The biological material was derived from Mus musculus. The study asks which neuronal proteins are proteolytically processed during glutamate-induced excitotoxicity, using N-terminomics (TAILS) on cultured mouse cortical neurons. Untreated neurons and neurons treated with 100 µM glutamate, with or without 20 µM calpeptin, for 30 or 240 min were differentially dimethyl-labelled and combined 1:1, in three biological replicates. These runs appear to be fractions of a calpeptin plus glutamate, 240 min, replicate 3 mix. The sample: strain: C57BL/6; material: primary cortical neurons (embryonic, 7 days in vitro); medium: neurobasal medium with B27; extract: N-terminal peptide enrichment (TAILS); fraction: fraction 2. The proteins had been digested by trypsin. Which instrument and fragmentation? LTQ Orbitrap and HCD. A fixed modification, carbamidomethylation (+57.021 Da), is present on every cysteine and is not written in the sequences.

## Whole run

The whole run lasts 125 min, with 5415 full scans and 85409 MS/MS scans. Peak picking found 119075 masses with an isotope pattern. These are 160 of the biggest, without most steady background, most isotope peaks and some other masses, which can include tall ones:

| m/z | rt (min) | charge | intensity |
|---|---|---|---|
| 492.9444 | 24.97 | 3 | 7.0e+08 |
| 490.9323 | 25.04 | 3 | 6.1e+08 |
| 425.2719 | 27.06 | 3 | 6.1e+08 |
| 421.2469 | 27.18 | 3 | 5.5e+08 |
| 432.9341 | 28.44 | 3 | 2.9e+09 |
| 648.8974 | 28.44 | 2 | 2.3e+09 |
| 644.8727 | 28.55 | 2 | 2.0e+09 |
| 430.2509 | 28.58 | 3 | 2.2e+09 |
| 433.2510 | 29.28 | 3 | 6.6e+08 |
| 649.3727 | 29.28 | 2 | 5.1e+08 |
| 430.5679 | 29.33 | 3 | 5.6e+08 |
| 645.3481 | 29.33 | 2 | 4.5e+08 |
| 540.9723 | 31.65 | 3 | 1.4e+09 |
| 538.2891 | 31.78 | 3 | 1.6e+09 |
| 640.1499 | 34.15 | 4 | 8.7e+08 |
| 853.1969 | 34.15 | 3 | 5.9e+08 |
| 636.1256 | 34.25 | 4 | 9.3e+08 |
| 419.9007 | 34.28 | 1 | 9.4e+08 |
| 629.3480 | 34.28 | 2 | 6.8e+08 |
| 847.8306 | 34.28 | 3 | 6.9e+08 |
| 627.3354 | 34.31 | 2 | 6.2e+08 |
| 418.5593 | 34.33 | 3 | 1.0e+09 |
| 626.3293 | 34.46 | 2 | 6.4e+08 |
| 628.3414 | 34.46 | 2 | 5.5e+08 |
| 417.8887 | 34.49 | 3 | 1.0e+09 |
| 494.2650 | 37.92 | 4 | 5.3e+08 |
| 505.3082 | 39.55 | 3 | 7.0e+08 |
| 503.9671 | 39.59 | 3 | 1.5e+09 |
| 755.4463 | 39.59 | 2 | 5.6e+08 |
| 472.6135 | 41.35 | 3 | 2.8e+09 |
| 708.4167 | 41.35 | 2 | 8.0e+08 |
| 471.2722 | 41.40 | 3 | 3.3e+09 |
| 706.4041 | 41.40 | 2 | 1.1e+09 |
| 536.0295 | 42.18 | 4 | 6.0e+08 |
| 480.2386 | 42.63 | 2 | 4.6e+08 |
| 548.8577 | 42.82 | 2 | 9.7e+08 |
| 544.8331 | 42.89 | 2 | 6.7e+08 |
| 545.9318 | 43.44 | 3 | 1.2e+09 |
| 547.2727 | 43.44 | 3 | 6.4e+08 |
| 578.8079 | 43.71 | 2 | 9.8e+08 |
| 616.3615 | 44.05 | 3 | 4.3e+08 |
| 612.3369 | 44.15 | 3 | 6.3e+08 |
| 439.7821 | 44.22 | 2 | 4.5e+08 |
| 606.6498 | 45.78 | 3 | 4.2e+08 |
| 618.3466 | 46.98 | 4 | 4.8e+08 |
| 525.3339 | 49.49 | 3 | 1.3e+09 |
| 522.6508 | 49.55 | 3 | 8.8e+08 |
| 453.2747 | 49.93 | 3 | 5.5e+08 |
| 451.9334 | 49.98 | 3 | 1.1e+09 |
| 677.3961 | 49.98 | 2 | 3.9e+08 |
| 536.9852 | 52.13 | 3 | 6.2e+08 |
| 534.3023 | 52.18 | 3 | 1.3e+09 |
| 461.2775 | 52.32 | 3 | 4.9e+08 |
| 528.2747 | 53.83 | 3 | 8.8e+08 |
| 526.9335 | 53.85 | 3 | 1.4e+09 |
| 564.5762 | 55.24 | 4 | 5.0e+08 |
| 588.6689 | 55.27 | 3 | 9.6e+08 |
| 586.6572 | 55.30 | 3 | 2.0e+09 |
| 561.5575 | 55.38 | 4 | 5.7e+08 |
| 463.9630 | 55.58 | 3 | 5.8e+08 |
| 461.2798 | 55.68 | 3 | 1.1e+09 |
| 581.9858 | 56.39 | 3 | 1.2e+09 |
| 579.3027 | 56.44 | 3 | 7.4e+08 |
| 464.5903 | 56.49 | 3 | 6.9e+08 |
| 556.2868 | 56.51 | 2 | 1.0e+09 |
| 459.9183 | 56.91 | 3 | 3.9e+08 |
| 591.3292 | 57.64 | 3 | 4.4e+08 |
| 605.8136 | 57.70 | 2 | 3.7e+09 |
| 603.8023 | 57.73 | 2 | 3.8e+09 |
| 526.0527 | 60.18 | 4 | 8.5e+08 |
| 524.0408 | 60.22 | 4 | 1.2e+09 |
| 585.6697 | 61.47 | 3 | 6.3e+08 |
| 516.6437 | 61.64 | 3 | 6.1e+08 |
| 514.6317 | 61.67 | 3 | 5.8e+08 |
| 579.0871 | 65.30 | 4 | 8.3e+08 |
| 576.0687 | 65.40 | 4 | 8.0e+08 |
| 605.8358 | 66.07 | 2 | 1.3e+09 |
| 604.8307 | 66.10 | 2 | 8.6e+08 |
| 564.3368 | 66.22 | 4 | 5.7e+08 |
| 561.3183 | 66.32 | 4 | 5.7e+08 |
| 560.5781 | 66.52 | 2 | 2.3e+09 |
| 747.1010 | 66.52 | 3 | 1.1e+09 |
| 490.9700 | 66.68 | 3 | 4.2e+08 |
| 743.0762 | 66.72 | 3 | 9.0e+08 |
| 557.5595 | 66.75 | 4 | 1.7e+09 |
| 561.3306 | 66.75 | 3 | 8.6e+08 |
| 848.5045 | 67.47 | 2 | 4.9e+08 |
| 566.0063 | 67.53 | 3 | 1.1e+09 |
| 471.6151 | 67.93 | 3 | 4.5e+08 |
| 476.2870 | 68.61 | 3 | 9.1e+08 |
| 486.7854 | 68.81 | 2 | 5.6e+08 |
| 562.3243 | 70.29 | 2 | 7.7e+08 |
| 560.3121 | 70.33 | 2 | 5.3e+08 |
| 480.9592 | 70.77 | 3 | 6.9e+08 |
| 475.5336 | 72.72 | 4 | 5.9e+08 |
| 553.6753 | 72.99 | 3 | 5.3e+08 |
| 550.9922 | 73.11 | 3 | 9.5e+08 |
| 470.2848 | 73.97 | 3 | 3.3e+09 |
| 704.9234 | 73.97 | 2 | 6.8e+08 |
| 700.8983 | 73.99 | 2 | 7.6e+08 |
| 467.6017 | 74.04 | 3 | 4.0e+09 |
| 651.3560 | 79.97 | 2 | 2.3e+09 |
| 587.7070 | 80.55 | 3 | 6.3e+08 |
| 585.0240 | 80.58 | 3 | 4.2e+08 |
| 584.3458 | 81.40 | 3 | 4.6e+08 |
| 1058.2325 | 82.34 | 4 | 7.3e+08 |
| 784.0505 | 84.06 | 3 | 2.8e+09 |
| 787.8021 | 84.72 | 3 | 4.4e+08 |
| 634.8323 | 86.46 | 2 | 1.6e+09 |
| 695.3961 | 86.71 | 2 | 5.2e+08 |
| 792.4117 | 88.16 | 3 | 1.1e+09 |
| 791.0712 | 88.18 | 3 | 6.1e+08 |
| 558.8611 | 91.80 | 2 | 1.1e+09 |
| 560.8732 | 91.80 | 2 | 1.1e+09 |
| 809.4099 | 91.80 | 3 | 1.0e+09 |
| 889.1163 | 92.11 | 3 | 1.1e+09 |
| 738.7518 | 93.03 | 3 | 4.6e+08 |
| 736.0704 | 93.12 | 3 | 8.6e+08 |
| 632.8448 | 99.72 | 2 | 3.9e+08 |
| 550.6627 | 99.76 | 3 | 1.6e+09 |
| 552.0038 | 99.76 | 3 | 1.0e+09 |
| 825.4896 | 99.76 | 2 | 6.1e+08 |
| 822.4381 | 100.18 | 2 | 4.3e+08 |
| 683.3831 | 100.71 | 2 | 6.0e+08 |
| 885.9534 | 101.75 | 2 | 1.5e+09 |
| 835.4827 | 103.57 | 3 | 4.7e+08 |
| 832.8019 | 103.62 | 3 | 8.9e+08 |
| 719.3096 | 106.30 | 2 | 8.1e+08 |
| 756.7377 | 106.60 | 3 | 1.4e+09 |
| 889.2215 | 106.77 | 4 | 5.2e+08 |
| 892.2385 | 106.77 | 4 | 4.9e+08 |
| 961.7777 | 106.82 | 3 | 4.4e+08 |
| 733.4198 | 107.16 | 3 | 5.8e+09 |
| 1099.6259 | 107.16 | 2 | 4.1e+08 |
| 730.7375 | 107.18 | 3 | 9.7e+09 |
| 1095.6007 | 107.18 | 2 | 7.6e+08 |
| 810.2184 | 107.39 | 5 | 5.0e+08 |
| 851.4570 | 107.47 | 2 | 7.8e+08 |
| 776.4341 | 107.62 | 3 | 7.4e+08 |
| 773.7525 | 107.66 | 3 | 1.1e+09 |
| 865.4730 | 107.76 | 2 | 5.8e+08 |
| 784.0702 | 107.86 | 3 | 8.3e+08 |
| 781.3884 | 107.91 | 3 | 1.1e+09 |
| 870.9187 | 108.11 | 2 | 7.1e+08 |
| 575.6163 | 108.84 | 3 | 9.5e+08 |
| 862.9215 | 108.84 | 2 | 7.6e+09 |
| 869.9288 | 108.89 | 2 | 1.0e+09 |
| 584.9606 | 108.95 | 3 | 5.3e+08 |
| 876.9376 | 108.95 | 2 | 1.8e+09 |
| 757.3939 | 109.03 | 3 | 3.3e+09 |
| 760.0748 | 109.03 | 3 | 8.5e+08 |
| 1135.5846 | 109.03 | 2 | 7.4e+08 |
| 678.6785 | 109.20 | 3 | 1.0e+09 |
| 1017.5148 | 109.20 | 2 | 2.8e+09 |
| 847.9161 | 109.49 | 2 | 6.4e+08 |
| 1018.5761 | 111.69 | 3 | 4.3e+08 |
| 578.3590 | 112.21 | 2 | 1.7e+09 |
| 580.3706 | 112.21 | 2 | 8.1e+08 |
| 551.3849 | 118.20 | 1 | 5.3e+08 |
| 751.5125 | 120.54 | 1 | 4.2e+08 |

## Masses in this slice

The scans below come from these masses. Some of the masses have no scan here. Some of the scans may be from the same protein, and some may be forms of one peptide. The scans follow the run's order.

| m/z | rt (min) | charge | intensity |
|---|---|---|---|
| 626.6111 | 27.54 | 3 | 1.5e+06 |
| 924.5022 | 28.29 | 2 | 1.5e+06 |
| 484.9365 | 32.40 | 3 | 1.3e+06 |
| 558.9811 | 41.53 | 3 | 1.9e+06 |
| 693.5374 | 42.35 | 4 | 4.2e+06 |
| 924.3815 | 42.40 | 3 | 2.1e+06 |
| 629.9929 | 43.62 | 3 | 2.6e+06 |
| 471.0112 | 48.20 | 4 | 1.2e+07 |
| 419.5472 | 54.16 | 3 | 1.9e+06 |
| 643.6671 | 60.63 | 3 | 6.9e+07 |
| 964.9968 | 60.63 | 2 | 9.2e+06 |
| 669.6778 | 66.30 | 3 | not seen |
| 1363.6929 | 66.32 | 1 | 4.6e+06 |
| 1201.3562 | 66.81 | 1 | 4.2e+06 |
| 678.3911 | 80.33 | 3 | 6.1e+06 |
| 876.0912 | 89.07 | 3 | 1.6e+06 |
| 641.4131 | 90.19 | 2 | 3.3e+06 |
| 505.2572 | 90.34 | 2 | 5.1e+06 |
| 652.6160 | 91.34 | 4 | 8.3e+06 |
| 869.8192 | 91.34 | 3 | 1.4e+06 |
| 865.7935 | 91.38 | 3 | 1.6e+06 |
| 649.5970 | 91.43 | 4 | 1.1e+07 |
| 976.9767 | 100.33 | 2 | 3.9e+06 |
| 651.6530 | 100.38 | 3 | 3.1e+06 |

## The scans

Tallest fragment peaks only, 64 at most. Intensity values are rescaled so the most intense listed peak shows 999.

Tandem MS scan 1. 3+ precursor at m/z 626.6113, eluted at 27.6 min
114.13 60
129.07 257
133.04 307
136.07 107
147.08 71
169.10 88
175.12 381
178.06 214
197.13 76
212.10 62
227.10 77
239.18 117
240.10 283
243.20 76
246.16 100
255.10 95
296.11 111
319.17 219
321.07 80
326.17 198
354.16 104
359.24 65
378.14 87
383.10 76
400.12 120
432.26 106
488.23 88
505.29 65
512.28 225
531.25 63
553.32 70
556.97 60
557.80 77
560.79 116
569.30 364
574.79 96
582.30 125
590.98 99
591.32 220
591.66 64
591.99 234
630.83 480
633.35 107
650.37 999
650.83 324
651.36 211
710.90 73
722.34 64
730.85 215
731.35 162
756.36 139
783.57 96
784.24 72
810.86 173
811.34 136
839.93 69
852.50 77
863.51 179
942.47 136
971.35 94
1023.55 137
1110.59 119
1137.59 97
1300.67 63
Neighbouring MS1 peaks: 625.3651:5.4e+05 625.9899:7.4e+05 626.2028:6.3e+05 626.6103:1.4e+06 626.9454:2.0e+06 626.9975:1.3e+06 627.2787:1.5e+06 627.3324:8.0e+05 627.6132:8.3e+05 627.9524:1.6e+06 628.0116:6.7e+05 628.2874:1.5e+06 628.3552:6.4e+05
Marked peaks: 175.12 [y1], 246.16 [y2], 359.24 [y3], 553.32 [y5], 650.37 [y6], 863.51 [y8], 432.26 [y8++], 1023.55 [y9], 512.28 [y9++], 1137.59 [y10], 569.30 [y10++], 1300.67 [y11], 650.83 [y11++], 730.85 [y12++], 810.86 [y13++], 633.35 [y6-NH3], 560.79 [y10-NH3++], 722.34 [y12-NH3++], 240.10 [b2-H2O], 400.12 [b3-H2O], 321.07 [int(CC)], 488.23 [int(NCGK(+28.03))], 133.04 [imm. C(cam)], 136.07 [imm. Y]
Best match: EQCCYNCGK(+28.03)PGHLAR
Estimated confidence: high
Could also be: -
From: Isoform 2 of CCHC-type zinc finger nucleic acid binding protein (Cnbp, P53996-2) (or a close relative)

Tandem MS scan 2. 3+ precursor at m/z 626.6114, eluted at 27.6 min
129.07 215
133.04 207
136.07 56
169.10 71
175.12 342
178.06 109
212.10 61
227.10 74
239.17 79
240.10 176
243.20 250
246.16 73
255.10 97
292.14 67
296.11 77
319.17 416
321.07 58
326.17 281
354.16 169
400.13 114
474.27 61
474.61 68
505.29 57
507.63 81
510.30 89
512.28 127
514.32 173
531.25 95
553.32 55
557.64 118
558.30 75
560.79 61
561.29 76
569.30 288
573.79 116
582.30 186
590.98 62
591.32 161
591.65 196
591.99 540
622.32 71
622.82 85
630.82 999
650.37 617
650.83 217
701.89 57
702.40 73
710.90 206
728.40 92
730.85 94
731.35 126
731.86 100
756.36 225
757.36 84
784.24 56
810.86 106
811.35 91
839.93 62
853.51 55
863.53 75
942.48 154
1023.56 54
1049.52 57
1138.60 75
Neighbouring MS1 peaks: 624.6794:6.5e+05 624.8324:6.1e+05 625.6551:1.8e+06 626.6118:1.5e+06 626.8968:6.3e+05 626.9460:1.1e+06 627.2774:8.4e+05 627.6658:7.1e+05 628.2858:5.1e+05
The same precursor as scan 1 and at about the same time. Shared peaks include that scan's y6, y8, y9, y9++, y10++, y11++, y12++ and y13++.
Marked peaks: 175.12 [y1], 246.16 [y2], 553.32 [y5], 650.37 [y6], 863.53 [y8], 1023.56 [y9], 512.28 [y9++], 569.30 [y10++], 650.83 [y11++], 730.85 [y12++], 810.86 [y13++], 560.79 [y10-NH3++], 240.10 [b2-H2O], 400.13 [b3-H2O], 292.14 [int(PGH)], 133.04 [imm. C(cam)], 136.07 [imm. Y], 561.29 [y10-NH3++ isotope], 731.35 [y12++ isotope]
Best match: EQCCYNCGK(+28.03)PGHLAR
Estimated confidence: high
Could also be: -
From: Isoform 2 of CCHC-type zinc finger nucleic acid binding protein (Cnbp, P53996-2) (or a close relative)

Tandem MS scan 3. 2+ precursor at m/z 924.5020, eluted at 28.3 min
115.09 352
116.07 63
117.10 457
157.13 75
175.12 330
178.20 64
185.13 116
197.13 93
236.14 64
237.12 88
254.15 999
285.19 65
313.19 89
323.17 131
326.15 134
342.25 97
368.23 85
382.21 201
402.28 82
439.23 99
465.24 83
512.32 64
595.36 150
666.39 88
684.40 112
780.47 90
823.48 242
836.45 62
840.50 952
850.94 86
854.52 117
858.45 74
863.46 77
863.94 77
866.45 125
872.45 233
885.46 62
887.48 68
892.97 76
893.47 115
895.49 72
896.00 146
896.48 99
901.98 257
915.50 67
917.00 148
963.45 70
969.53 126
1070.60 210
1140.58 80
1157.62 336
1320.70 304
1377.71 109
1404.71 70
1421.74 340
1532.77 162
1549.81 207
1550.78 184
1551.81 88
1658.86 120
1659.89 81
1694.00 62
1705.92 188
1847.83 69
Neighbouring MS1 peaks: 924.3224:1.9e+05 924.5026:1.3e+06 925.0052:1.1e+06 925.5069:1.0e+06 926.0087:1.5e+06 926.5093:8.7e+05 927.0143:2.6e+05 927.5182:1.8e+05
Marked peaks: 175.12 [y1], 402.28 [y3], 840.50 [y7], 969.53 [y8], 1070.60 [y9], 1157.62 [y10], 1320.70 [y11], 1421.74 [y12], 1549.81 [y13], 1705.92 [y14], 823.48 [y7-NH3], 1140.58 [y10-NH3], 1404.71 [y12-NH3], 1532.77 [y13-NH3], 115.09 [a1], 915.50 [precursor-H2O++], 326.15 [int(PNN)], 439.23 [int(PNNL)], 595.36 [int(PNNLK(+28.03))], 666.39 [int(PNNLK(+28.03)A)]
Best match: (+28.03)-NK(+28.03)QTYSTEPNNLK(+28.03)AR
Estimated confidence: high
Could also be: -
From: Large ribosomal subunit protein eL28 (Rpl28, P41105)

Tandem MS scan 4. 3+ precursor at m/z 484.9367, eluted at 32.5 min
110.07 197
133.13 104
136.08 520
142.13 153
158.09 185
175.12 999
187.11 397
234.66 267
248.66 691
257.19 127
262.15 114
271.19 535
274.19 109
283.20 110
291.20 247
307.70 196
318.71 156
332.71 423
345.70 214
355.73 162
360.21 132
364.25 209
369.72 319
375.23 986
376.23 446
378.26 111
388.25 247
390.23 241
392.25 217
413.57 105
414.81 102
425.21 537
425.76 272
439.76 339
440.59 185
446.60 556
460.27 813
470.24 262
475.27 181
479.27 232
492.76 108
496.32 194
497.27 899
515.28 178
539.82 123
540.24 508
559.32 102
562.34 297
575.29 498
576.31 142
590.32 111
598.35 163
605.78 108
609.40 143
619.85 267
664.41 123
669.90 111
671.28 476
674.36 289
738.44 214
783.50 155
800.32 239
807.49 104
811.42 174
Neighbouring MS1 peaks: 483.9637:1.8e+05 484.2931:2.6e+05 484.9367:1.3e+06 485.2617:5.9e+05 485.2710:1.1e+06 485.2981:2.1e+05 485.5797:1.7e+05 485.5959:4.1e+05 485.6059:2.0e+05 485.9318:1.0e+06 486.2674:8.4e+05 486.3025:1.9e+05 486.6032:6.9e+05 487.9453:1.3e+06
Marked peaks: 175.12 [y1], 274.19 [y2], 460.27 [y3], 575.29 [y4], 674.36 [y5], 811.42 [y6], 562.34 [y8++], 375.23 [y8+++], 619.85 [y9++], 413.57 [y9+++], 446.60 [y10+++], 390.23 [b6++], 439.76 [b7++], 497.27 [b8++], 590.32 [b9++], 158.09 [y1-NH3], 475.27 [y7-H2O++], 187.11 [a2], 479.27 [precursor-NH3+++], 110.07 [imm. H]
Best match: DVDK(+28.03)K(+28.03)HVDWVR
Estimated confidence: high
Could also be: -
From: Adenylyl cyclase-associated protein 1 (Cap1, P40124)

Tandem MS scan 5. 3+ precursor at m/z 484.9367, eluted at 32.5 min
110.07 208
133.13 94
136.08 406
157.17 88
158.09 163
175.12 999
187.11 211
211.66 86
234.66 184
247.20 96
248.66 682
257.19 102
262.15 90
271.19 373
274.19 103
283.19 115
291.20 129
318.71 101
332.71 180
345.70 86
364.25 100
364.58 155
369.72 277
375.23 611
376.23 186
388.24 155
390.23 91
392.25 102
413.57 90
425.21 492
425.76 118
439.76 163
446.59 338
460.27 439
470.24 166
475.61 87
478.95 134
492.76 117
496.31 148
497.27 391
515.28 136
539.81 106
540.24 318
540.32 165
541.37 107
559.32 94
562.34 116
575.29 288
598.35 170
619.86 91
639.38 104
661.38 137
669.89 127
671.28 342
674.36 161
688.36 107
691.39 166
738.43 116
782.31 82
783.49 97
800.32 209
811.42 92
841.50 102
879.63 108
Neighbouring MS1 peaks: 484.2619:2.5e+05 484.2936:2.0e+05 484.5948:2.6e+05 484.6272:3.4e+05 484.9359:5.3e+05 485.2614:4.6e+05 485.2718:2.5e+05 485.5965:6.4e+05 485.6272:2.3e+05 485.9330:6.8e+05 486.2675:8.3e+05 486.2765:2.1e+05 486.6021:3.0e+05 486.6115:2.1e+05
The same precursor as scan 4 and at about the same time. The peaks in common include that scan's y4, y5, y6, y8++, y8+++, y9++, y9+++ and y10+++.
Marked peaks: 175.12 [y1], 274.19 [y2], 460.27 [y3], 575.29 [y4], 674.36 [y5], 811.42 [y6], 562.34 [y8++], 375.23 [y8+++], 619.86 [y9++], 413.57 [y9+++], 446.59 [y10+++], 390.23 [b6++], 439.76 [b7++], 497.27 [b8++], 158.09 [y1-NH3], 187.11 [a2], 110.07 [imm. H]
Best match: DVDK(+28.03)K(+28.03)HVDWVR
Estimated confidence: high
Could also be: -
From: Adenylyl cyclase-associated protein 1 (Cap1, P40124)

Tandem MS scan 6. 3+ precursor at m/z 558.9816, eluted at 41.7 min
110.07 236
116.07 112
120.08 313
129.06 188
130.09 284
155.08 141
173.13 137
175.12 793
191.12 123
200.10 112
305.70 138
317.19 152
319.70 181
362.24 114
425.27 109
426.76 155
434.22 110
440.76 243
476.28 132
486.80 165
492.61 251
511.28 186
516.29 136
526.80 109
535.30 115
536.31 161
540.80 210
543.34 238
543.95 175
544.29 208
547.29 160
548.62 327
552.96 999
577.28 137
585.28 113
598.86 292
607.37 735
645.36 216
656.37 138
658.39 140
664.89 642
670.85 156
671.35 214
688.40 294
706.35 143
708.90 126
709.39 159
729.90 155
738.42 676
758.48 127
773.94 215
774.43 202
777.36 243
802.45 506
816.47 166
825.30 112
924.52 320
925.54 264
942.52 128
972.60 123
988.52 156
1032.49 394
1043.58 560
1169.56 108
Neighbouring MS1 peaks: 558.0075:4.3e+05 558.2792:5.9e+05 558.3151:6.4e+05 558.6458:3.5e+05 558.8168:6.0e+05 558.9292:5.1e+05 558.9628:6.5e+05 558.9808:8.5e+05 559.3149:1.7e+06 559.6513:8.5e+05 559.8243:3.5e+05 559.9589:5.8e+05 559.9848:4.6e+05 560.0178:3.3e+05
Marked peaks: 175.12 [y1], 688.40 [y6], 816.47 [y7], 972.60 [y8], 486.80 [y8++], 543.34 [y9++], 607.37 [y10++], 664.89 [y11++], 738.42 [y12++], 492.61 [y12+++], 773.94 [y13++], 516.29 [y13+++], 802.45 [y14++], 535.30 [y14+++], 129.06 [b2], 200.10 [b3], 598.86 [y10-NH3++], 656.37 [y11-NH3++], 729.90 [y12-NH3++], 120.08 [imm. F]
Best match: AGAFDQLK(+28.03)QNATK(+28.03)AR
Estimated confidence: high
Could also be: -
From: Signal recognition particle subunit SRP54 (Srp54, P14576)

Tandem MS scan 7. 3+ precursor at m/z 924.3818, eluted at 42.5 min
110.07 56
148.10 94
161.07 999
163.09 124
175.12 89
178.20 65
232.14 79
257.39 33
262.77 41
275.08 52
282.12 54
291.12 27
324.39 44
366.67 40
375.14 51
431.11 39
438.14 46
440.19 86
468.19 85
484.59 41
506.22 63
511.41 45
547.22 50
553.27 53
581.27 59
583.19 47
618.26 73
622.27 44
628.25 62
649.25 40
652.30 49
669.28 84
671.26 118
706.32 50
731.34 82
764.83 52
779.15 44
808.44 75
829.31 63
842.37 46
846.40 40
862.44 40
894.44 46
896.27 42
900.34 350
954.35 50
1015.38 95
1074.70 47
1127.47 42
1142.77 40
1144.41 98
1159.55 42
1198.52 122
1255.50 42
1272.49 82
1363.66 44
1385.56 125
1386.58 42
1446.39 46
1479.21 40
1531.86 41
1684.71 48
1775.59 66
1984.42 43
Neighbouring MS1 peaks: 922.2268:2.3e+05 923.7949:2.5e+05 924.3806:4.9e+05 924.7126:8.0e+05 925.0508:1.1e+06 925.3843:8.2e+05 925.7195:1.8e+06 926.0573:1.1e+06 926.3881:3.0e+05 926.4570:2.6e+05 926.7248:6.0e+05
Marked peaks: 175.12 [y1], 232.14 [y2], 506.22 [y4], 669.28 [y5], 829.31 [y6], 900.34 [y7], 1015.38 [y8], 1144.41 [y9], 1272.49 [y10], 1385.56 [y11], 375.14 [b3], 1386.58 [b12], 161.07 [a1], 275.08 [int(NC)], 547.22 [int(K(+28.03)DCD)], 110.07 [imm. H]
Best match: (+28.03)-CGESGHLAK(+28.03)DCDLQEDACYNCGR
Estimated confidence: high
Could also be: -
From: Isoform 2 of CCHC-type zinc finger nucleic acid binding protein (Cnbp, P53996-2) (or a close relative)

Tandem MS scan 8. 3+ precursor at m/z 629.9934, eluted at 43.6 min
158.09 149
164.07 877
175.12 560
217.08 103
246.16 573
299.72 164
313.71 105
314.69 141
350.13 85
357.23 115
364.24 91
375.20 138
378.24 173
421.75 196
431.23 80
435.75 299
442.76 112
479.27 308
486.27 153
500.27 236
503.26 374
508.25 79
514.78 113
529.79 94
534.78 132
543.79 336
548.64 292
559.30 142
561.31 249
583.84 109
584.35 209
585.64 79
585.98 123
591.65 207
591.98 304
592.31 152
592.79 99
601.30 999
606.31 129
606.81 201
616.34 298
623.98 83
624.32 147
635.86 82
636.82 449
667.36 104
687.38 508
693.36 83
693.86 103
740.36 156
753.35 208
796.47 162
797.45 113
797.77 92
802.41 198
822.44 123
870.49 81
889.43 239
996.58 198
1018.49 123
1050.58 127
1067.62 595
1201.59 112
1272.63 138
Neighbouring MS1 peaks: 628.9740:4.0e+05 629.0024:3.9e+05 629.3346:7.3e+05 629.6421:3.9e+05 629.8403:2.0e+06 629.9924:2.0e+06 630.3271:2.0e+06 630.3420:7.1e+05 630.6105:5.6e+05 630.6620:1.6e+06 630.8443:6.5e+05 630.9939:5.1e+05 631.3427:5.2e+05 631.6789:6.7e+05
Marked peaks: 175.12 [y1], 246.16 [y2], 375.20 [y3], 503.26 [y4], 616.34 [y5], 687.38 [y6], 802.41 [y7], 889.43 [y8], 1018.49 [y9], 822.44 [y14++], 548.64 [y14+++], 591.65 [y15+++], 314.69 [b5++], 870.49 [b7], 435.75 [b7++], 500.27 [b8++], 543.79 [b9++], 1201.59 [b10], 601.30 [b10++], 1272.63 [b11], 636.82 [b11++], 693.36 [b12++], 158.09 [y1-NH3], 534.78 [b9-H2O++], 592.79 [b10-NH3++], 217.08 [a2], 623.98 [precursor-H2O+++], 624.32 [precursor-NH3+++], 591.98 [y15+++ isotope], 693.86 [b12++ isotope]
Best match: DEAK(+28.03)K(+28.03)LEESDALQEAR
Estimated confidence: high
Could also be: -
From: Mitochondrial import inner membrane translocase subunit TIM44 (Timm44, O35857)

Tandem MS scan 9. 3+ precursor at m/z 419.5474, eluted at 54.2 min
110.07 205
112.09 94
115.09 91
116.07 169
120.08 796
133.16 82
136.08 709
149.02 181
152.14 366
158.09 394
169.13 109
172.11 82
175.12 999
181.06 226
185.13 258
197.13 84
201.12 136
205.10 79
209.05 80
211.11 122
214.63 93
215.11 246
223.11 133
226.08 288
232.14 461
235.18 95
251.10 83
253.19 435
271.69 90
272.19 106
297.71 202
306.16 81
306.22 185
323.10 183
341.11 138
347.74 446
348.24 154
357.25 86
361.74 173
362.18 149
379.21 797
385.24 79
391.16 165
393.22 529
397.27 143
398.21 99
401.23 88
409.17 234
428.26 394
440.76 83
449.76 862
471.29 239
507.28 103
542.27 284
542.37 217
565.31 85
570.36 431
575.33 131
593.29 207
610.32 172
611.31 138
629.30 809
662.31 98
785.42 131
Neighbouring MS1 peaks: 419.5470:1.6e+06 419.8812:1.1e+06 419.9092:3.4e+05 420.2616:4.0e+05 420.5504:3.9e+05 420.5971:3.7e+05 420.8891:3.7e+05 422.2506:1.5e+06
Marked peaks: 175.12 [y1], 232.14 [y2], 379.21 [y3], 542.27 [y4], 629.30 [y5], 785.42 [y6], 393.22 [y6++], 449.76 [y7++], 507.28 [y8++], 158.09 [y1-NH3], 215.11 [y2-NH3], 362.18 [y3-NH3], 440.76 [y7-H2O++], 226.08 [b2-H2O], 341.11 [b3-H2O], 610.32 [b5-H2O], 611.31 [b5-NH3], 306.16 [b5-NH3++], 205.10 [int(FG)], 223.11 [int(SY-CO)], 251.10 [int(SY)], 357.25 [int(IK(+28.03)S)], 385.24 [int(DIK(+28.03))], 112.09 [imm. R-NH3], 120.08 [imm. F], 136.08 [imm. Y]
Best match: ENDIK(+28.03)SYFGR
Estimated confidence: high
Could also be: -
From: Flap endonuclease 1 (Fen1, P39749)

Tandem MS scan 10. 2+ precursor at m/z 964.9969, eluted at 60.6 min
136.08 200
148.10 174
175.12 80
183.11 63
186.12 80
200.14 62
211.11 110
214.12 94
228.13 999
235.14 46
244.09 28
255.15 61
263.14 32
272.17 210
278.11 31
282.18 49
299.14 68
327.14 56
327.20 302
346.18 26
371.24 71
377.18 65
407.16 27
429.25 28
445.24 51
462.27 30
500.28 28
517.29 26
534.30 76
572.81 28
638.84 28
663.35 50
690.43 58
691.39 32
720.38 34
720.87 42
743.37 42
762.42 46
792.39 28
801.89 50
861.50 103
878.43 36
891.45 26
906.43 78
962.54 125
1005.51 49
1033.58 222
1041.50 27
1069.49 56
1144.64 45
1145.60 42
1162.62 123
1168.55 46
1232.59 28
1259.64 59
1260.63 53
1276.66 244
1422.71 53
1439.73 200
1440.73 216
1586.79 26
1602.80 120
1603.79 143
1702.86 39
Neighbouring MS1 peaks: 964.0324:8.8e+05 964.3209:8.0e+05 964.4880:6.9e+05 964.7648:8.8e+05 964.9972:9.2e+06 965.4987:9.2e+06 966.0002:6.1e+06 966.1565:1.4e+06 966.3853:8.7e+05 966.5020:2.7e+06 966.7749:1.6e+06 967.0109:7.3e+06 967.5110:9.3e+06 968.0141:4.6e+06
Marked peaks: 175.12 [y1], 272.17 [y2], 371.24 [y3], 534.30 [y4], 690.43 [y5], 861.50 [y7], 962.54 [y8], 1033.58 [y9], 517.29 [y9++], 1162.62 [y10], 1276.66 [y11], 638.84 [y11++], 1439.73 [y12], 1602.80 [y13], 801.89 [y13++], 228.13 [b2], 327.20 [b3], 255.15 [y2-NH3], 1145.60 [y10-NH3], 572.81 [y10-H2O++], 1259.64 [y11-NH3], 1422.71 [y12-NH3], 211.11 [b2-NH3], 200.14 [a2], 186.12 [int(NV-CO)], 214.12 [int(NV)], 235.14 [int(VY-CO)], 244.09 [int(NE)], 263.14 [int(VY)], 278.11 [int(YN)], 299.14 [int(YY-CO)], 327.14 [int(YY)], 377.18 [int(NVY)], 407.16 [int(YNE)], 429.25 [int(TGNK(+28.03))], 136.08 [imm. Y], 1440.73 [y12 isotope], 1603.79 [y13 isotope]
Best match: INVYYNEATGNK(+28.03)YVPR
Estimated confidence: high
Could also be: -
From: Tubulin beta-2B chain (Tubb2b, Q9CWF2)

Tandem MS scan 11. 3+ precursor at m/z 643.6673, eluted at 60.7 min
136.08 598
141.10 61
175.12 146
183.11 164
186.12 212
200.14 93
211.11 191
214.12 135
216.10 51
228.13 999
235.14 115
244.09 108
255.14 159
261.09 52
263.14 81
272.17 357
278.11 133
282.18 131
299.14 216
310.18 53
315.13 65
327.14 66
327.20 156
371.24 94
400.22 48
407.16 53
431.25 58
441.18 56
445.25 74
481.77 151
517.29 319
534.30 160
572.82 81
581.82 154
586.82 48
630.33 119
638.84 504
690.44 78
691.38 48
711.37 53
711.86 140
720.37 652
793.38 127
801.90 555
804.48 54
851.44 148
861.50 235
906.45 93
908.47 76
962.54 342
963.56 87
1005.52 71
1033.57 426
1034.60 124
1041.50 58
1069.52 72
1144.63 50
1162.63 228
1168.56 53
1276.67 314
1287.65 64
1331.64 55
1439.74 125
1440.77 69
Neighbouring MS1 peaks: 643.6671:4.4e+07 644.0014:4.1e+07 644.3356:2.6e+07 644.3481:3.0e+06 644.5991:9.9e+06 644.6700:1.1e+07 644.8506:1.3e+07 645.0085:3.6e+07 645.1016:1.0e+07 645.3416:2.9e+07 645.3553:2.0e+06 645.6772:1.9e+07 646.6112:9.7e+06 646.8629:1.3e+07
The same neutral mass as scan 10, in a different charge state and at about the same time. Recurring here: scan 10's y8, y9, y9++, y10, y11, y11++, y12 and y13++.
Marked peaks: 175.12 [y1], 272.17 [y2], 371.24 [y3], 186.12 [y3++], 534.30 [y4], 690.44 [y5], 804.48 [y6], 861.50 [y7], 431.25 [y7++], 962.54 [y8], 481.77 [y8++], 1033.57 [y9], 517.29 [y9++], 1162.63 [y10], 581.82 [y10++], 1276.67 [y11], 638.84 [y11++], 1439.74 [y12], 720.37 [y12++], 801.90 [y13++], 851.44 [y14++], 228.13 [b2], 327.20 [b3], 255.14 [y2-NH3], 1144.63 [y10-H2O], 572.82 [y10-H2O++], 630.33 [y11-NH3++], 711.37 [y12-H2O++], 711.86 [y12-NH3++], 793.38 [y13-NH3++], 211.11 [b2-NH3], 310.18 [b3-NH3], 200.14 [a2], 214.12 [int(NV)], 216.10 [int(NE-CO)], 235.14 [int(VY-CO)], 244.09 [int(NE)], 263.14 [int(VY)], 278.11 [int(YN)], 299.14 [int(YY-CO)], 315.13 [int(NEA)], 327.14 [int(YY)], 407.16 [int(YNE)], 441.18 [int(YYN)], 136.08 [imm. Y]
Best match: INVYYNEATGNK(+28.03)YVPR
Estimated confidence: high
Could also be: -
From: Tubulin beta-2B chain (Tubb2b, Q9CWF2)

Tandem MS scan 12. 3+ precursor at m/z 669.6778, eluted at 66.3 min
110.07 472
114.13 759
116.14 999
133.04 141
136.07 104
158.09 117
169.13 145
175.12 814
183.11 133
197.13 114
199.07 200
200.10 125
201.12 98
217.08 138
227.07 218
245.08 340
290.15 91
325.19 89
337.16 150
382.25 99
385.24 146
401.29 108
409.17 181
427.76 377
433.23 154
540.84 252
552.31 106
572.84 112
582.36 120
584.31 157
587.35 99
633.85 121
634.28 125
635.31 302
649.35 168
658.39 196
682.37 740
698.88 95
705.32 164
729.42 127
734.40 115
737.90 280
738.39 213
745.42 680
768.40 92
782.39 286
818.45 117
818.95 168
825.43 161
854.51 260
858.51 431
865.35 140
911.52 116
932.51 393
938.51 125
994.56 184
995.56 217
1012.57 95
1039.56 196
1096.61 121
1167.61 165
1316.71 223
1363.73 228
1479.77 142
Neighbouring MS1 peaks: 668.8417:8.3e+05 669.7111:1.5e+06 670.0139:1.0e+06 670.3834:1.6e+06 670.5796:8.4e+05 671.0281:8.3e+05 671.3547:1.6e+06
Marked peaks: 175.12 [y1], 635.31 [y5], 782.39 [y6], 938.51 [y7], 1039.56 [y8], 1167.61 [y9], 584.31 [y9++], 633.85 [y10++], 1363.73 [y11], 682.37 [y11++], 825.43 [y14++], 245.08 [b2], 158.09 [y1-NH3], 227.07 [b2-H2O], 217.08 [a2], 325.19 [int(QPV)], 582.36 [int(PVQTK(+28.03))], 136.07 [imm. Y]
Best match: EDLSAQPVQTK(+28.03)FPAYER
Estimated confidence: high
Could also be: -
From: Tight junction protein 1 (Tjp1, P39447)

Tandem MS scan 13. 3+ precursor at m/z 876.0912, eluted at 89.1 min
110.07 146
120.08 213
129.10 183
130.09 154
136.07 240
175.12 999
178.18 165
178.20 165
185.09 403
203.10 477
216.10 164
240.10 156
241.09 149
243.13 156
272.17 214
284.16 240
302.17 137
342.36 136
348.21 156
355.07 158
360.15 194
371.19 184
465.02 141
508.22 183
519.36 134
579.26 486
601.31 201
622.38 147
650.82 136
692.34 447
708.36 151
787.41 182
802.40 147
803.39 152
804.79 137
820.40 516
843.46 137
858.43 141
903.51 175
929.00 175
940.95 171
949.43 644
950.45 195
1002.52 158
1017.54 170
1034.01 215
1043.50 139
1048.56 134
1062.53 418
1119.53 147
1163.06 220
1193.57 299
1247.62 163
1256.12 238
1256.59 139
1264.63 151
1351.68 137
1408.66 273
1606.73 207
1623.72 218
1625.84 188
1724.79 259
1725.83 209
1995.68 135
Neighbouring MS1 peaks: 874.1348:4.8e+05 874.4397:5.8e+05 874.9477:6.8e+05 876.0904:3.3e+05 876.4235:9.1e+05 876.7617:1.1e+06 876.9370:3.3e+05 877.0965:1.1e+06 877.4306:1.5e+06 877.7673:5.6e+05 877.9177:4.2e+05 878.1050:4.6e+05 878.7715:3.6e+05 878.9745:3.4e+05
Marked peaks: 175.12 [y1], 508.22 [y4], 579.26 [y5], 692.34 [y6], 820.40 [y7], 949.43 [y8], 1062.53 [y9], 1193.57 [y10], 1408.66 [y13], 1623.72 [y15], 1724.79 [y16], 940.95 [y17++], 1034.01 [y18++], 1119.53 [y20++], 1163.06 [y21++], 302.17 [b3], 360.15 [y3-NH3], 802.40 [y7-H2O], 1606.73 [y15-NH3], 284.16 [b3-H2O], 371.19 [b4-H2O], 601.31 [b11-NH3++], 708.36 [b14-H2O++], 216.10 [int(TN)], 243.13 [int(LE)], 803.39 [y7-H2O isotope]
Best match: TSISGNWK(+28.03)TNTGSAMLEQIAMSDR
Estimated confidence: high
Could also be: -
From: Synapsin-2 (Syn2, Q64332)

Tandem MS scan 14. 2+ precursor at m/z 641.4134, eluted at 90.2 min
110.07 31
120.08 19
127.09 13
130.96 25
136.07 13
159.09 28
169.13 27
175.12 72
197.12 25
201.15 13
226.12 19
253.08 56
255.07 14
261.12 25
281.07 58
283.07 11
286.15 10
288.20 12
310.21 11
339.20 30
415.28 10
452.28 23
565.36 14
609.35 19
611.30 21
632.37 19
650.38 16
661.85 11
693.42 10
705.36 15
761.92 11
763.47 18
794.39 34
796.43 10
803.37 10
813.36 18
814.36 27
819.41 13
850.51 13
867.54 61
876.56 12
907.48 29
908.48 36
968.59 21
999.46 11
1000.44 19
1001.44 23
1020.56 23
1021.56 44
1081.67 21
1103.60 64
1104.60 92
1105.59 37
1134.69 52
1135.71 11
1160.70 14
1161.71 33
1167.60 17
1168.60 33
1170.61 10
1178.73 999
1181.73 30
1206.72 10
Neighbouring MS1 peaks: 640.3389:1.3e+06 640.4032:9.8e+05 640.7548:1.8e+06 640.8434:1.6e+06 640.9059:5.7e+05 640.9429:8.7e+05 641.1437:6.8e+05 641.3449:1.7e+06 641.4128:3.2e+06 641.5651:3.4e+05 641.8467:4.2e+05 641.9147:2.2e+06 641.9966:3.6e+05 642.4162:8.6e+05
Marked peaks: 175.12 [y1], 867.54 [y7], 968.59 [y8], 1081.67 [y9], 1178.73 [y10], 201.15 [b2], 415.28 [b4], 286.15 [y2-NH3], 850.51 [y7-NH3], 1160.70 [y10-H2O], 1161.71 [y10-NH3], 226.12 [int(PQ)], 339.20 [int(PQL)], 452.28 [int(PQLL)]
Best match: (+32.06)-APLTPQLLLQR
Estimated confidence: high
Could also be: -
From: Leucine-rich repeat and WD repeat-containing protein 1 (LRWD1, Q8BUI3)

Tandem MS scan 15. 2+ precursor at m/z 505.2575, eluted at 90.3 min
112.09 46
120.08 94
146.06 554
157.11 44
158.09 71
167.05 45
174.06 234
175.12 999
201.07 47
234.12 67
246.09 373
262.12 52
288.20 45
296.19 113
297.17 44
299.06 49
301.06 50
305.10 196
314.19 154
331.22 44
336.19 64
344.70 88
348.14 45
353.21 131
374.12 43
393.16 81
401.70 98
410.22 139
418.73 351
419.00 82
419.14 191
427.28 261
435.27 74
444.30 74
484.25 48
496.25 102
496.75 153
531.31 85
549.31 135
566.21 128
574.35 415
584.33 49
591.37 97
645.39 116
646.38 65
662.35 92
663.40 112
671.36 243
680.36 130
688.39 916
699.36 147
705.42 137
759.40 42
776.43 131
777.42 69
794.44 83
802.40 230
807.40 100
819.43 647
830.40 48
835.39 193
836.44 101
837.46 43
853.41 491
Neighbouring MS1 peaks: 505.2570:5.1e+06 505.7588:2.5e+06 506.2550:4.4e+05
Marked peaks: 175.12 [y1], 331.22 [y2], 444.30 [y3], 591.37 [y4], 296.19 [y4++], 705.42 [y5], 353.21 [y5++], 418.73 [y6++], 174.06 [b1], 305.10 [b2], 419.14 [b3], 566.21 [b4], 835.39 [b6], 157.11 [y1-H2O], 158.09 [y1-NH3], 314.19 [y2-NH3], 427.28 [y3-NH3], 574.35 [y4-NH3], 688.39 [y5-NH3], 344.70 [y5-NH3++], 819.43 [y6-NH3], 410.22 [y6-NH3++], 146.06 [a1], 807.40 [a6], 496.25 [precursor-H2O++], 496.75 [precursor-NH3++], 234.12 [int(NF-CO)], 246.09 [int(MN)], 262.12 [int(NF)], 531.31 [int(NFLR)], 112.09 [imm. R-NH3], 120.08 [imm. F]
Best match: (+42.01)-MMNFLRR
Estimated confidence: very high
Could also be: -
From: Synapsin-2 (Syn2, Q64332)

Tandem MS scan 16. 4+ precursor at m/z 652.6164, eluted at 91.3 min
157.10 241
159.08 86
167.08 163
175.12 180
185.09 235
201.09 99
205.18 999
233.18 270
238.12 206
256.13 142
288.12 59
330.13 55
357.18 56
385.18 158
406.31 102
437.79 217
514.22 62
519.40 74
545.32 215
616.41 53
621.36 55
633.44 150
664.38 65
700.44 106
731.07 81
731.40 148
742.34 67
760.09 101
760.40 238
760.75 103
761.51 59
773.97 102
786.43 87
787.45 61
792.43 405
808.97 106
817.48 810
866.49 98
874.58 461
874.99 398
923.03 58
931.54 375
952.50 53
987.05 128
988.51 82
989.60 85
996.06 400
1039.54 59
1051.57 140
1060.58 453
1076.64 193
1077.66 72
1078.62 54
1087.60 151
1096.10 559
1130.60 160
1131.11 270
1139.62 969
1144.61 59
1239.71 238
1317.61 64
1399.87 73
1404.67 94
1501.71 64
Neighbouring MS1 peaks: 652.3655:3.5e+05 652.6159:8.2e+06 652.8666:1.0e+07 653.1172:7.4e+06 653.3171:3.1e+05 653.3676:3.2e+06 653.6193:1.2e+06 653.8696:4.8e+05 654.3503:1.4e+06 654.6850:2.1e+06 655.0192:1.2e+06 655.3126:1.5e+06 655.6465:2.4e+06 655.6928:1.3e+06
Marked peaks: 175.12 [y1], 406.31 [y3], 519.40 [y4], 633.44 [y5], 761.51 [y6], 874.58 [y7], 437.79 [y7++], 989.60 [y8], 1076.64 [y9], 1239.71 [y10], 1399.87 [y11], 700.44 [y11++], 773.97 [y12++], 817.48 [y13++], 545.32 [y13+++], 874.99 [y14++], 931.54 [y15++], 621.36 [y15+++], 996.06 [y16++], 664.38 [y16+++], 1060.58 [y17++], 1096.10 [y18++], 731.07 [y18+++], 1139.62 [y19++], 760.09 [y19+++], 792.43 [y20+++], 233.18 [b2], 616.41 [y5-NH3], 808.97 [y13-NH3++], 866.49 [y14-NH3++], 923.03 [y15-NH3++], 987.05 [y16-H2O++], 1051.57 [y17-H2O++], 1087.60 [y18-NH3++], 1130.60 [y19-H2O++], 1131.11 [y19-NH3++], 205.18 [a2], 157.10 [int(PS-CO)], 159.08 [int(SA)], 167.08 [int(PS-H2O)], 185.09 [int(PS)], 201.09 [int(AE)], 238.12 [int(PSA-H2O)], 256.13 [int(PSA)], 288.12 [int(SAE)], 330.13 [int(AEE)], 357.18 [int(DLQ)], 385.18 [int(PSAE)], 514.22 [int(PSAEE)]
Best match: (+32.06)-TVPSAEELDSFK(+32.06)YSDLQNLAK(+32.06)R
Estimated confidence: high
Could also be: -
From: Nucleolar and spindle-associated protein 1 (Nusap1, Q9ERH4)

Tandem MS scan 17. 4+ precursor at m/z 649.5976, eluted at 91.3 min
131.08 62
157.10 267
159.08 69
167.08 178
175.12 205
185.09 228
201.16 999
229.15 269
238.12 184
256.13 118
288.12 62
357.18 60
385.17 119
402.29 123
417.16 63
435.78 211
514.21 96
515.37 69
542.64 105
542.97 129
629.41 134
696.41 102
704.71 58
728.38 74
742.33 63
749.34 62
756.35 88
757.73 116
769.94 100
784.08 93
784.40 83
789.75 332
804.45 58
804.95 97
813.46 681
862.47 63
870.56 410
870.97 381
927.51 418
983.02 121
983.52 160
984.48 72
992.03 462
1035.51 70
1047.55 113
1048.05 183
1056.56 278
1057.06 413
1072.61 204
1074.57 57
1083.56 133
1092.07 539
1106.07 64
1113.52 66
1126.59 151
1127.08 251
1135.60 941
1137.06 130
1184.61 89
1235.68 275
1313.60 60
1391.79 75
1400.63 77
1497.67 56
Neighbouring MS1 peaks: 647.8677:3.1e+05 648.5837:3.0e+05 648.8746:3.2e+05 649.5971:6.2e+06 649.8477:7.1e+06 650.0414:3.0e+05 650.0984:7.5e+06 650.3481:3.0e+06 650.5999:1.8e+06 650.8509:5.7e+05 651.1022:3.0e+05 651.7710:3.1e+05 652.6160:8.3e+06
Marked peaks: 175.12 [y1], 402.29 [y3], 515.37 [y4], 629.41 [y5], 870.56 [y7], 435.78 [y7++], 1072.61 [y9], 1235.68 [y10], 1391.79 [y11], 696.41 [y11++], 769.94 [y12++], 813.46 [y13++], 542.64 [y13+++], 870.97 [y14++], 927.51 [y15++], 992.03 [y16++], 1056.56 [y17++], 704.71 [y17+++], 1092.07 [y18++], 728.38 [y18+++], 1135.60 [y19++], 789.75 [y20+++], 229.15 [b2], 804.45 [y13-H2O++], 804.95 [y13-NH3++], 983.02 [y16-H2O++], 983.52 [y16-NH3++], 1047.55 [y17-H2O++], 1048.05 [y17-NH3++], 1083.56 [y18-NH3++], 1126.59 [y19-H2O++], 1127.08 [y19-NH3++], 201.16 [a2], 131.08 [int(SA-CO)], 157.10 [int(PS-CO)], 159.08 [int(SA)], 167.08 [int(PS-H2O)], 185.09 [int(PS)], 238.12 [int(PSA-H2O)], 256.13 [int(PSA)], 288.12 [int(SAE)], 357.18 [int(DLQ)], 385.17 [int(PSAE)], 417.16 [int(SAEE)], 514.21 [int(PSAEE)], 542.97 [y13+++ isotope], 1057.06 [y17++ isotope]
Best match: (+28.03)-TVPSAEELDSFK(+28.03)YSDLQNLAK(+28.03)R
Estimated confidence: high
Could also be: -
From: Nucleolar and spindle-associated protein 1 (Nusap1, Q9ERH4)

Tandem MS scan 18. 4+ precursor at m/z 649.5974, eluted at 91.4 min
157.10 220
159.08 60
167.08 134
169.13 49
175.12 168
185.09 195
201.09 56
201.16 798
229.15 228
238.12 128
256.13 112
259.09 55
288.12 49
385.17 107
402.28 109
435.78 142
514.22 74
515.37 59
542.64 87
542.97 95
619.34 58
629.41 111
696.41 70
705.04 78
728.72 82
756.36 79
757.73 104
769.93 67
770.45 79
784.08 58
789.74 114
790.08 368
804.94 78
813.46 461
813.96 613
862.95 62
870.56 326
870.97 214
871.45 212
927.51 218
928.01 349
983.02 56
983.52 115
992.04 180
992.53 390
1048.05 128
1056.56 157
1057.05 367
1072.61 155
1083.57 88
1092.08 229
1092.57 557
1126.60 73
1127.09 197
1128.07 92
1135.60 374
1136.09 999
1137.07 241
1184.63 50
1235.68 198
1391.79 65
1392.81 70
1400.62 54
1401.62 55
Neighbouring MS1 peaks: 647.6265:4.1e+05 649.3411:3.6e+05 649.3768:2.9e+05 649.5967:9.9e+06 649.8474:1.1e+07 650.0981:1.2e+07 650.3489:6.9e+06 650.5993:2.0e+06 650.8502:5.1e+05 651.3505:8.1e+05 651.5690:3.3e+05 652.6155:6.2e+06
The same precursor as scan 17 and at about the same time. Recurring here: that scan's y13++, y13+++, y14++, y15++, y16++, y17++, y18++ and y20+++.
Marked peaks: 175.12 [y1], 402.28 [y3], 515.37 [y4], 629.41 [y5], 870.56 [y7], 435.78 [y7++], 1072.61 [y9], 1235.68 [y10], 696.41 [y11++], 769.93 [y12++], 813.46 [y13++], 542.64 [y13+++], 870.97 [y14++], 927.51 [y15++], 992.04 [y16++], 1056.56 [y17++], 1092.08 [y18++], 789.74 [y20+++], 229.15 [b2], 804.94 [y13-NH3++], 983.02 [y16-H2O++], 983.52 [y16-NH3++], 1048.05 [y17-NH3++], 1083.57 [y18-NH3++], 201.16 [a2], 157.10 [int(PS-CO)], 159.08 [int(SA)], 167.08 [int(PS-H2O)], 185.09 [int(PS)], 201.09 [int(AE)], 238.12 [int(PSA-H2O)], 256.13 [int(PSA)], 259.09 [int(EE)], 288.12 [int(SAE)], 385.17 [int(PSAE)], 514.22 [int(PSAEE)], 542.97 [y13+++ isotope], 813.96 [y13++ isotope], 928.01 [y15++ isotope], 992.53 [y16++ isotope], 1057.05 [y17++ isotope], 1092.57 [y18++ isotope]
Best match: (+28.03)-TVPSAEELDSFK(+28.03)YSDLQNLAK(+28.03)R
Estimated confidence: high
Could also be: -
From: Nucleolar and spindle-associated protein 1 (Nusap1, Q9ERH4)

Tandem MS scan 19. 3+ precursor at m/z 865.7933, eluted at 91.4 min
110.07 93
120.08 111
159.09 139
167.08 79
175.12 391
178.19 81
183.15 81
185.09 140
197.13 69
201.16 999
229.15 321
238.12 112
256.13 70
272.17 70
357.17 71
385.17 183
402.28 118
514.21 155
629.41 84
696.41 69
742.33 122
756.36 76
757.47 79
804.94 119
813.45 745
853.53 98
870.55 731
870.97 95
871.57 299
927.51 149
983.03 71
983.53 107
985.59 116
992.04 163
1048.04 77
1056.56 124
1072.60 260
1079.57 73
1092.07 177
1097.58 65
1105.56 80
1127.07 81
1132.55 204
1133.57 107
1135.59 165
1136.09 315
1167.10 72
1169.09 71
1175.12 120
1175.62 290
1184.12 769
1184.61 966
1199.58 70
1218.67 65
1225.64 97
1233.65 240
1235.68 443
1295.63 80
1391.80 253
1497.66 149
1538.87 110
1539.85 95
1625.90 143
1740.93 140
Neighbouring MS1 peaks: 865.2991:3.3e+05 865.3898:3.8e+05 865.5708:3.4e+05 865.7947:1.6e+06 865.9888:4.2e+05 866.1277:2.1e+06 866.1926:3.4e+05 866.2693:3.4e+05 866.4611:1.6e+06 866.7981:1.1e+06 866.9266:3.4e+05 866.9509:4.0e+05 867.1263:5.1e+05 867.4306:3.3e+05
Same neutral mass as scan 18, in a different charge state and at about the same time. The peaks in common include that scan's y10, y11++, y13++, y14++, y15++, y16++, y17++ and y18++.
Marked peaks: 175.12 [y1], 402.28 [y3], 629.41 [y5], 757.47 [y6], 870.55 [y7], 985.59 [y8], 1072.60 [y9], 1235.68 [y10], 1391.80 [y11], 696.41 [y11++], 1538.87 [y12], 1625.90 [y13], 813.45 [y13++], 1740.93 [y14], 870.97 [y14++], 927.51 [y15++], 992.04 [y16++], 1056.56 [y17++], 1092.07 [y18++], 1135.59 [y19++], 1184.12 [y20++], 1233.65 [y21++], 229.15 [b2], 853.53 [y7-NH3], 1218.67 [y10-NH3], 804.94 [y13-NH3++], 983.03 [y16-H2O++], 983.53 [y16-NH3++], 1048.04 [y17-NH3++], 1127.07 [y19-NH3++], 1175.12 [y20-H2O++], 1175.62 [y20-NH3++], 201.16 [a2], 167.08 [int(PS-H2O)], 185.09 [int(PS)], 197.13 [int(VP)], 238.12 [int(PSA-H2O)], 256.13 [int(PSA)], 385.17 [int(PSAE)], 514.21 [int(PSAEE)], 120.08 [imm. F], 1136.09 [y19++ isotope]
Best match: (+28.03)-TVPSAEELDSFK(+28.03)YSDLQNLAK(+28.03)R
Estimated confidence: high
Could also be: -
From: Nucleolar and spindle-associated protein 1 (Nusap1, Q9ERH4)

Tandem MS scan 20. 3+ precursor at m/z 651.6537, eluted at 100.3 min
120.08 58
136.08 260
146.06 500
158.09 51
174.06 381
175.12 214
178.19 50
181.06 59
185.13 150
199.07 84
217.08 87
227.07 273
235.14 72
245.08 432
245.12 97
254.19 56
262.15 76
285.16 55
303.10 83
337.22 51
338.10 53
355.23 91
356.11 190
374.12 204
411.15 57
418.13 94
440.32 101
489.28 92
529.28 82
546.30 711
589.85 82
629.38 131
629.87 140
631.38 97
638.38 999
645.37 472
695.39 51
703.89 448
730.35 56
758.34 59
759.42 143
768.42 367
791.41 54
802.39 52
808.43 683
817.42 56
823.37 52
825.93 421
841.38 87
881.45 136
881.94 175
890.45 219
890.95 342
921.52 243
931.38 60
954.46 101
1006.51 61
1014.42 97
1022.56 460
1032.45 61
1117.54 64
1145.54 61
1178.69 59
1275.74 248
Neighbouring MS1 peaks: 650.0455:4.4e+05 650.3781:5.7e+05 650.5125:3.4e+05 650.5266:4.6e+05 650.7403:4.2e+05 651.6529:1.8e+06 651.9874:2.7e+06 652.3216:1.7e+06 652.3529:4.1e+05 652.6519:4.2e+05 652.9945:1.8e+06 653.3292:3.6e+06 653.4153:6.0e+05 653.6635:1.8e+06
Marked peaks: 175.12 [y1], 262.15 [y2], 489.28 [y4], 546.30 [y5], 645.37 [y6], 808.43 [y7], 921.52 [y8], 1022.56 [y9], 931.38 [b7], 1032.45 [b8], 1145.54 [b9], 158.09 [y1-NH3], 245.12 [y2-NH3], 529.28 [y5-NH3], 791.41 [y7-NH3], 1014.42 [b8-H2O], 285.16 [int(GNL)], 356.11 [int(EDE-H2O)], 374.12 [int(EDE)], 136.08 [imm. Y]
Best match: MEDEMPK(+70.04)TLYVGNLSR
Estimated confidence: high
Could also be: -
From: Cytotoxic granule associated RNA binding protein TIA1 (Tia1, P52912)

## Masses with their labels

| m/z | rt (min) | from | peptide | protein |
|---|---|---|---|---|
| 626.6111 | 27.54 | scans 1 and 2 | EQCCYNCGK(+28.03)PGHLAR | Cnbp (or a close relative) |
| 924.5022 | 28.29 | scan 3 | (+28.03)-NK(+28.03)QTYSTEPNNLK(+28.03)AR | Rpl28 |
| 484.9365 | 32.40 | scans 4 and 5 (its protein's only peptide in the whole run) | DVDK(+28.03)K(+28.03)HVDWVR | Cap1 (rests on one peptide) |
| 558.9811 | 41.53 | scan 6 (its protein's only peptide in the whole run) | AGAFDQLK(+28.03)QNATK(+28.03)AR | Srp54 (rests on one peptide) |
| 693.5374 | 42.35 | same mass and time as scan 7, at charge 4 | (+28.03)-CGESGHLAK(+28.03)DCDLQEDACYNCGR | Cnbp (or a close relative) |
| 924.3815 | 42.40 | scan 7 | (+28.03)-CGESGHLAK(+28.03)DCDLQEDACYNCGR | Cnbp (or a close relative) |
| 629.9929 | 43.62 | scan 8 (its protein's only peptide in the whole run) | DEAK(+28.03)K(+28.03)LEESDALQEAR | Timm44 (rests on one peptide) |
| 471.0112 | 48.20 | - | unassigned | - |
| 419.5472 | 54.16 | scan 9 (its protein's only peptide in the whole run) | ENDIK(+28.03)SYFGR | Fen1 (rests on one peptide) |
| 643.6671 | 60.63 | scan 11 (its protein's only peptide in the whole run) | INVYYNEATGNK(+28.03)YVPR | Tubb2b (rests on one peptide) |
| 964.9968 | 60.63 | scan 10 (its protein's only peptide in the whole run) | INVYYNEATGNK(+28.03)YVPR | Tubb2b (rests on one peptide) |
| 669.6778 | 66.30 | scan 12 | EDLSAQPVQTK(+28.03)FPAYER | Tjp1 |
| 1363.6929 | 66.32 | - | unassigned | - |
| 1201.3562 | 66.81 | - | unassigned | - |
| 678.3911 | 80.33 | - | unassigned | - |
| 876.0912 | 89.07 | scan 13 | TSISGNWK(+28.03)TNTGSAMLEQIAMSDR | Syn2 |
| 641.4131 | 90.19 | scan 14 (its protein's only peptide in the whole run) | (+32.06)-APLTPQLLLQR | LRWD1 (rests on one peptide) |
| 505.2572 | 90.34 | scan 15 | (+42.01)-MMNFLRR | Syn2 |
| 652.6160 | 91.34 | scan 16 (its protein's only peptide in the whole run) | (+32.06)-TVPSAEELDSFK(+32.06)YSDLQNLAK(+32.06)R | Nusap1 (rests on one peptide) |
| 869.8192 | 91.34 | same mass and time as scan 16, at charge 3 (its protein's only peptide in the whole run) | (+32.06)-TVPSAEELDSFK(+32.06)YSDLQNLAK(+32.06)R | Nusap1 (rests on one peptide) |
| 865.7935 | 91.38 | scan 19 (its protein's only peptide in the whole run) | (+28.03)-TVPSAEELDSFK(+28.03)YSDLQNLAK(+28.03)R | Nusap1 (rests on one peptide) |
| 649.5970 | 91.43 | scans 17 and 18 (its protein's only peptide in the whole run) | (+28.03)-TVPSAEELDSFK(+28.03)YSDLQNLAK(+28.03)R | Nusap1 (rests on one peptide) |
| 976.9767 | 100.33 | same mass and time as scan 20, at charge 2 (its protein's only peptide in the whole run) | MEDEMPK(+70.04)TLYVGNLSR | Tia1 (rests on one peptide) |
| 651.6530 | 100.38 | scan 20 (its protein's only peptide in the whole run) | MEDEMPK(+70.04)TLYVGNLSR | Tia1 (rests on one peptide) |

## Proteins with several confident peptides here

- Scans 1, 2 and 7: 2 peptides of Isoform 2 of CCHC-type zinc finger nucleic acid binding protein (Cnbp, P53996-2). These scans cover residues 50-72 and 88-102 of its 170 residues. Each could also come from a close relative.
- Scans 13 and 15: 2 peptides of Synapsin-2 (Syn2, Q64332). These scans cover residues 1-7 and 330-353 of its 586 residues.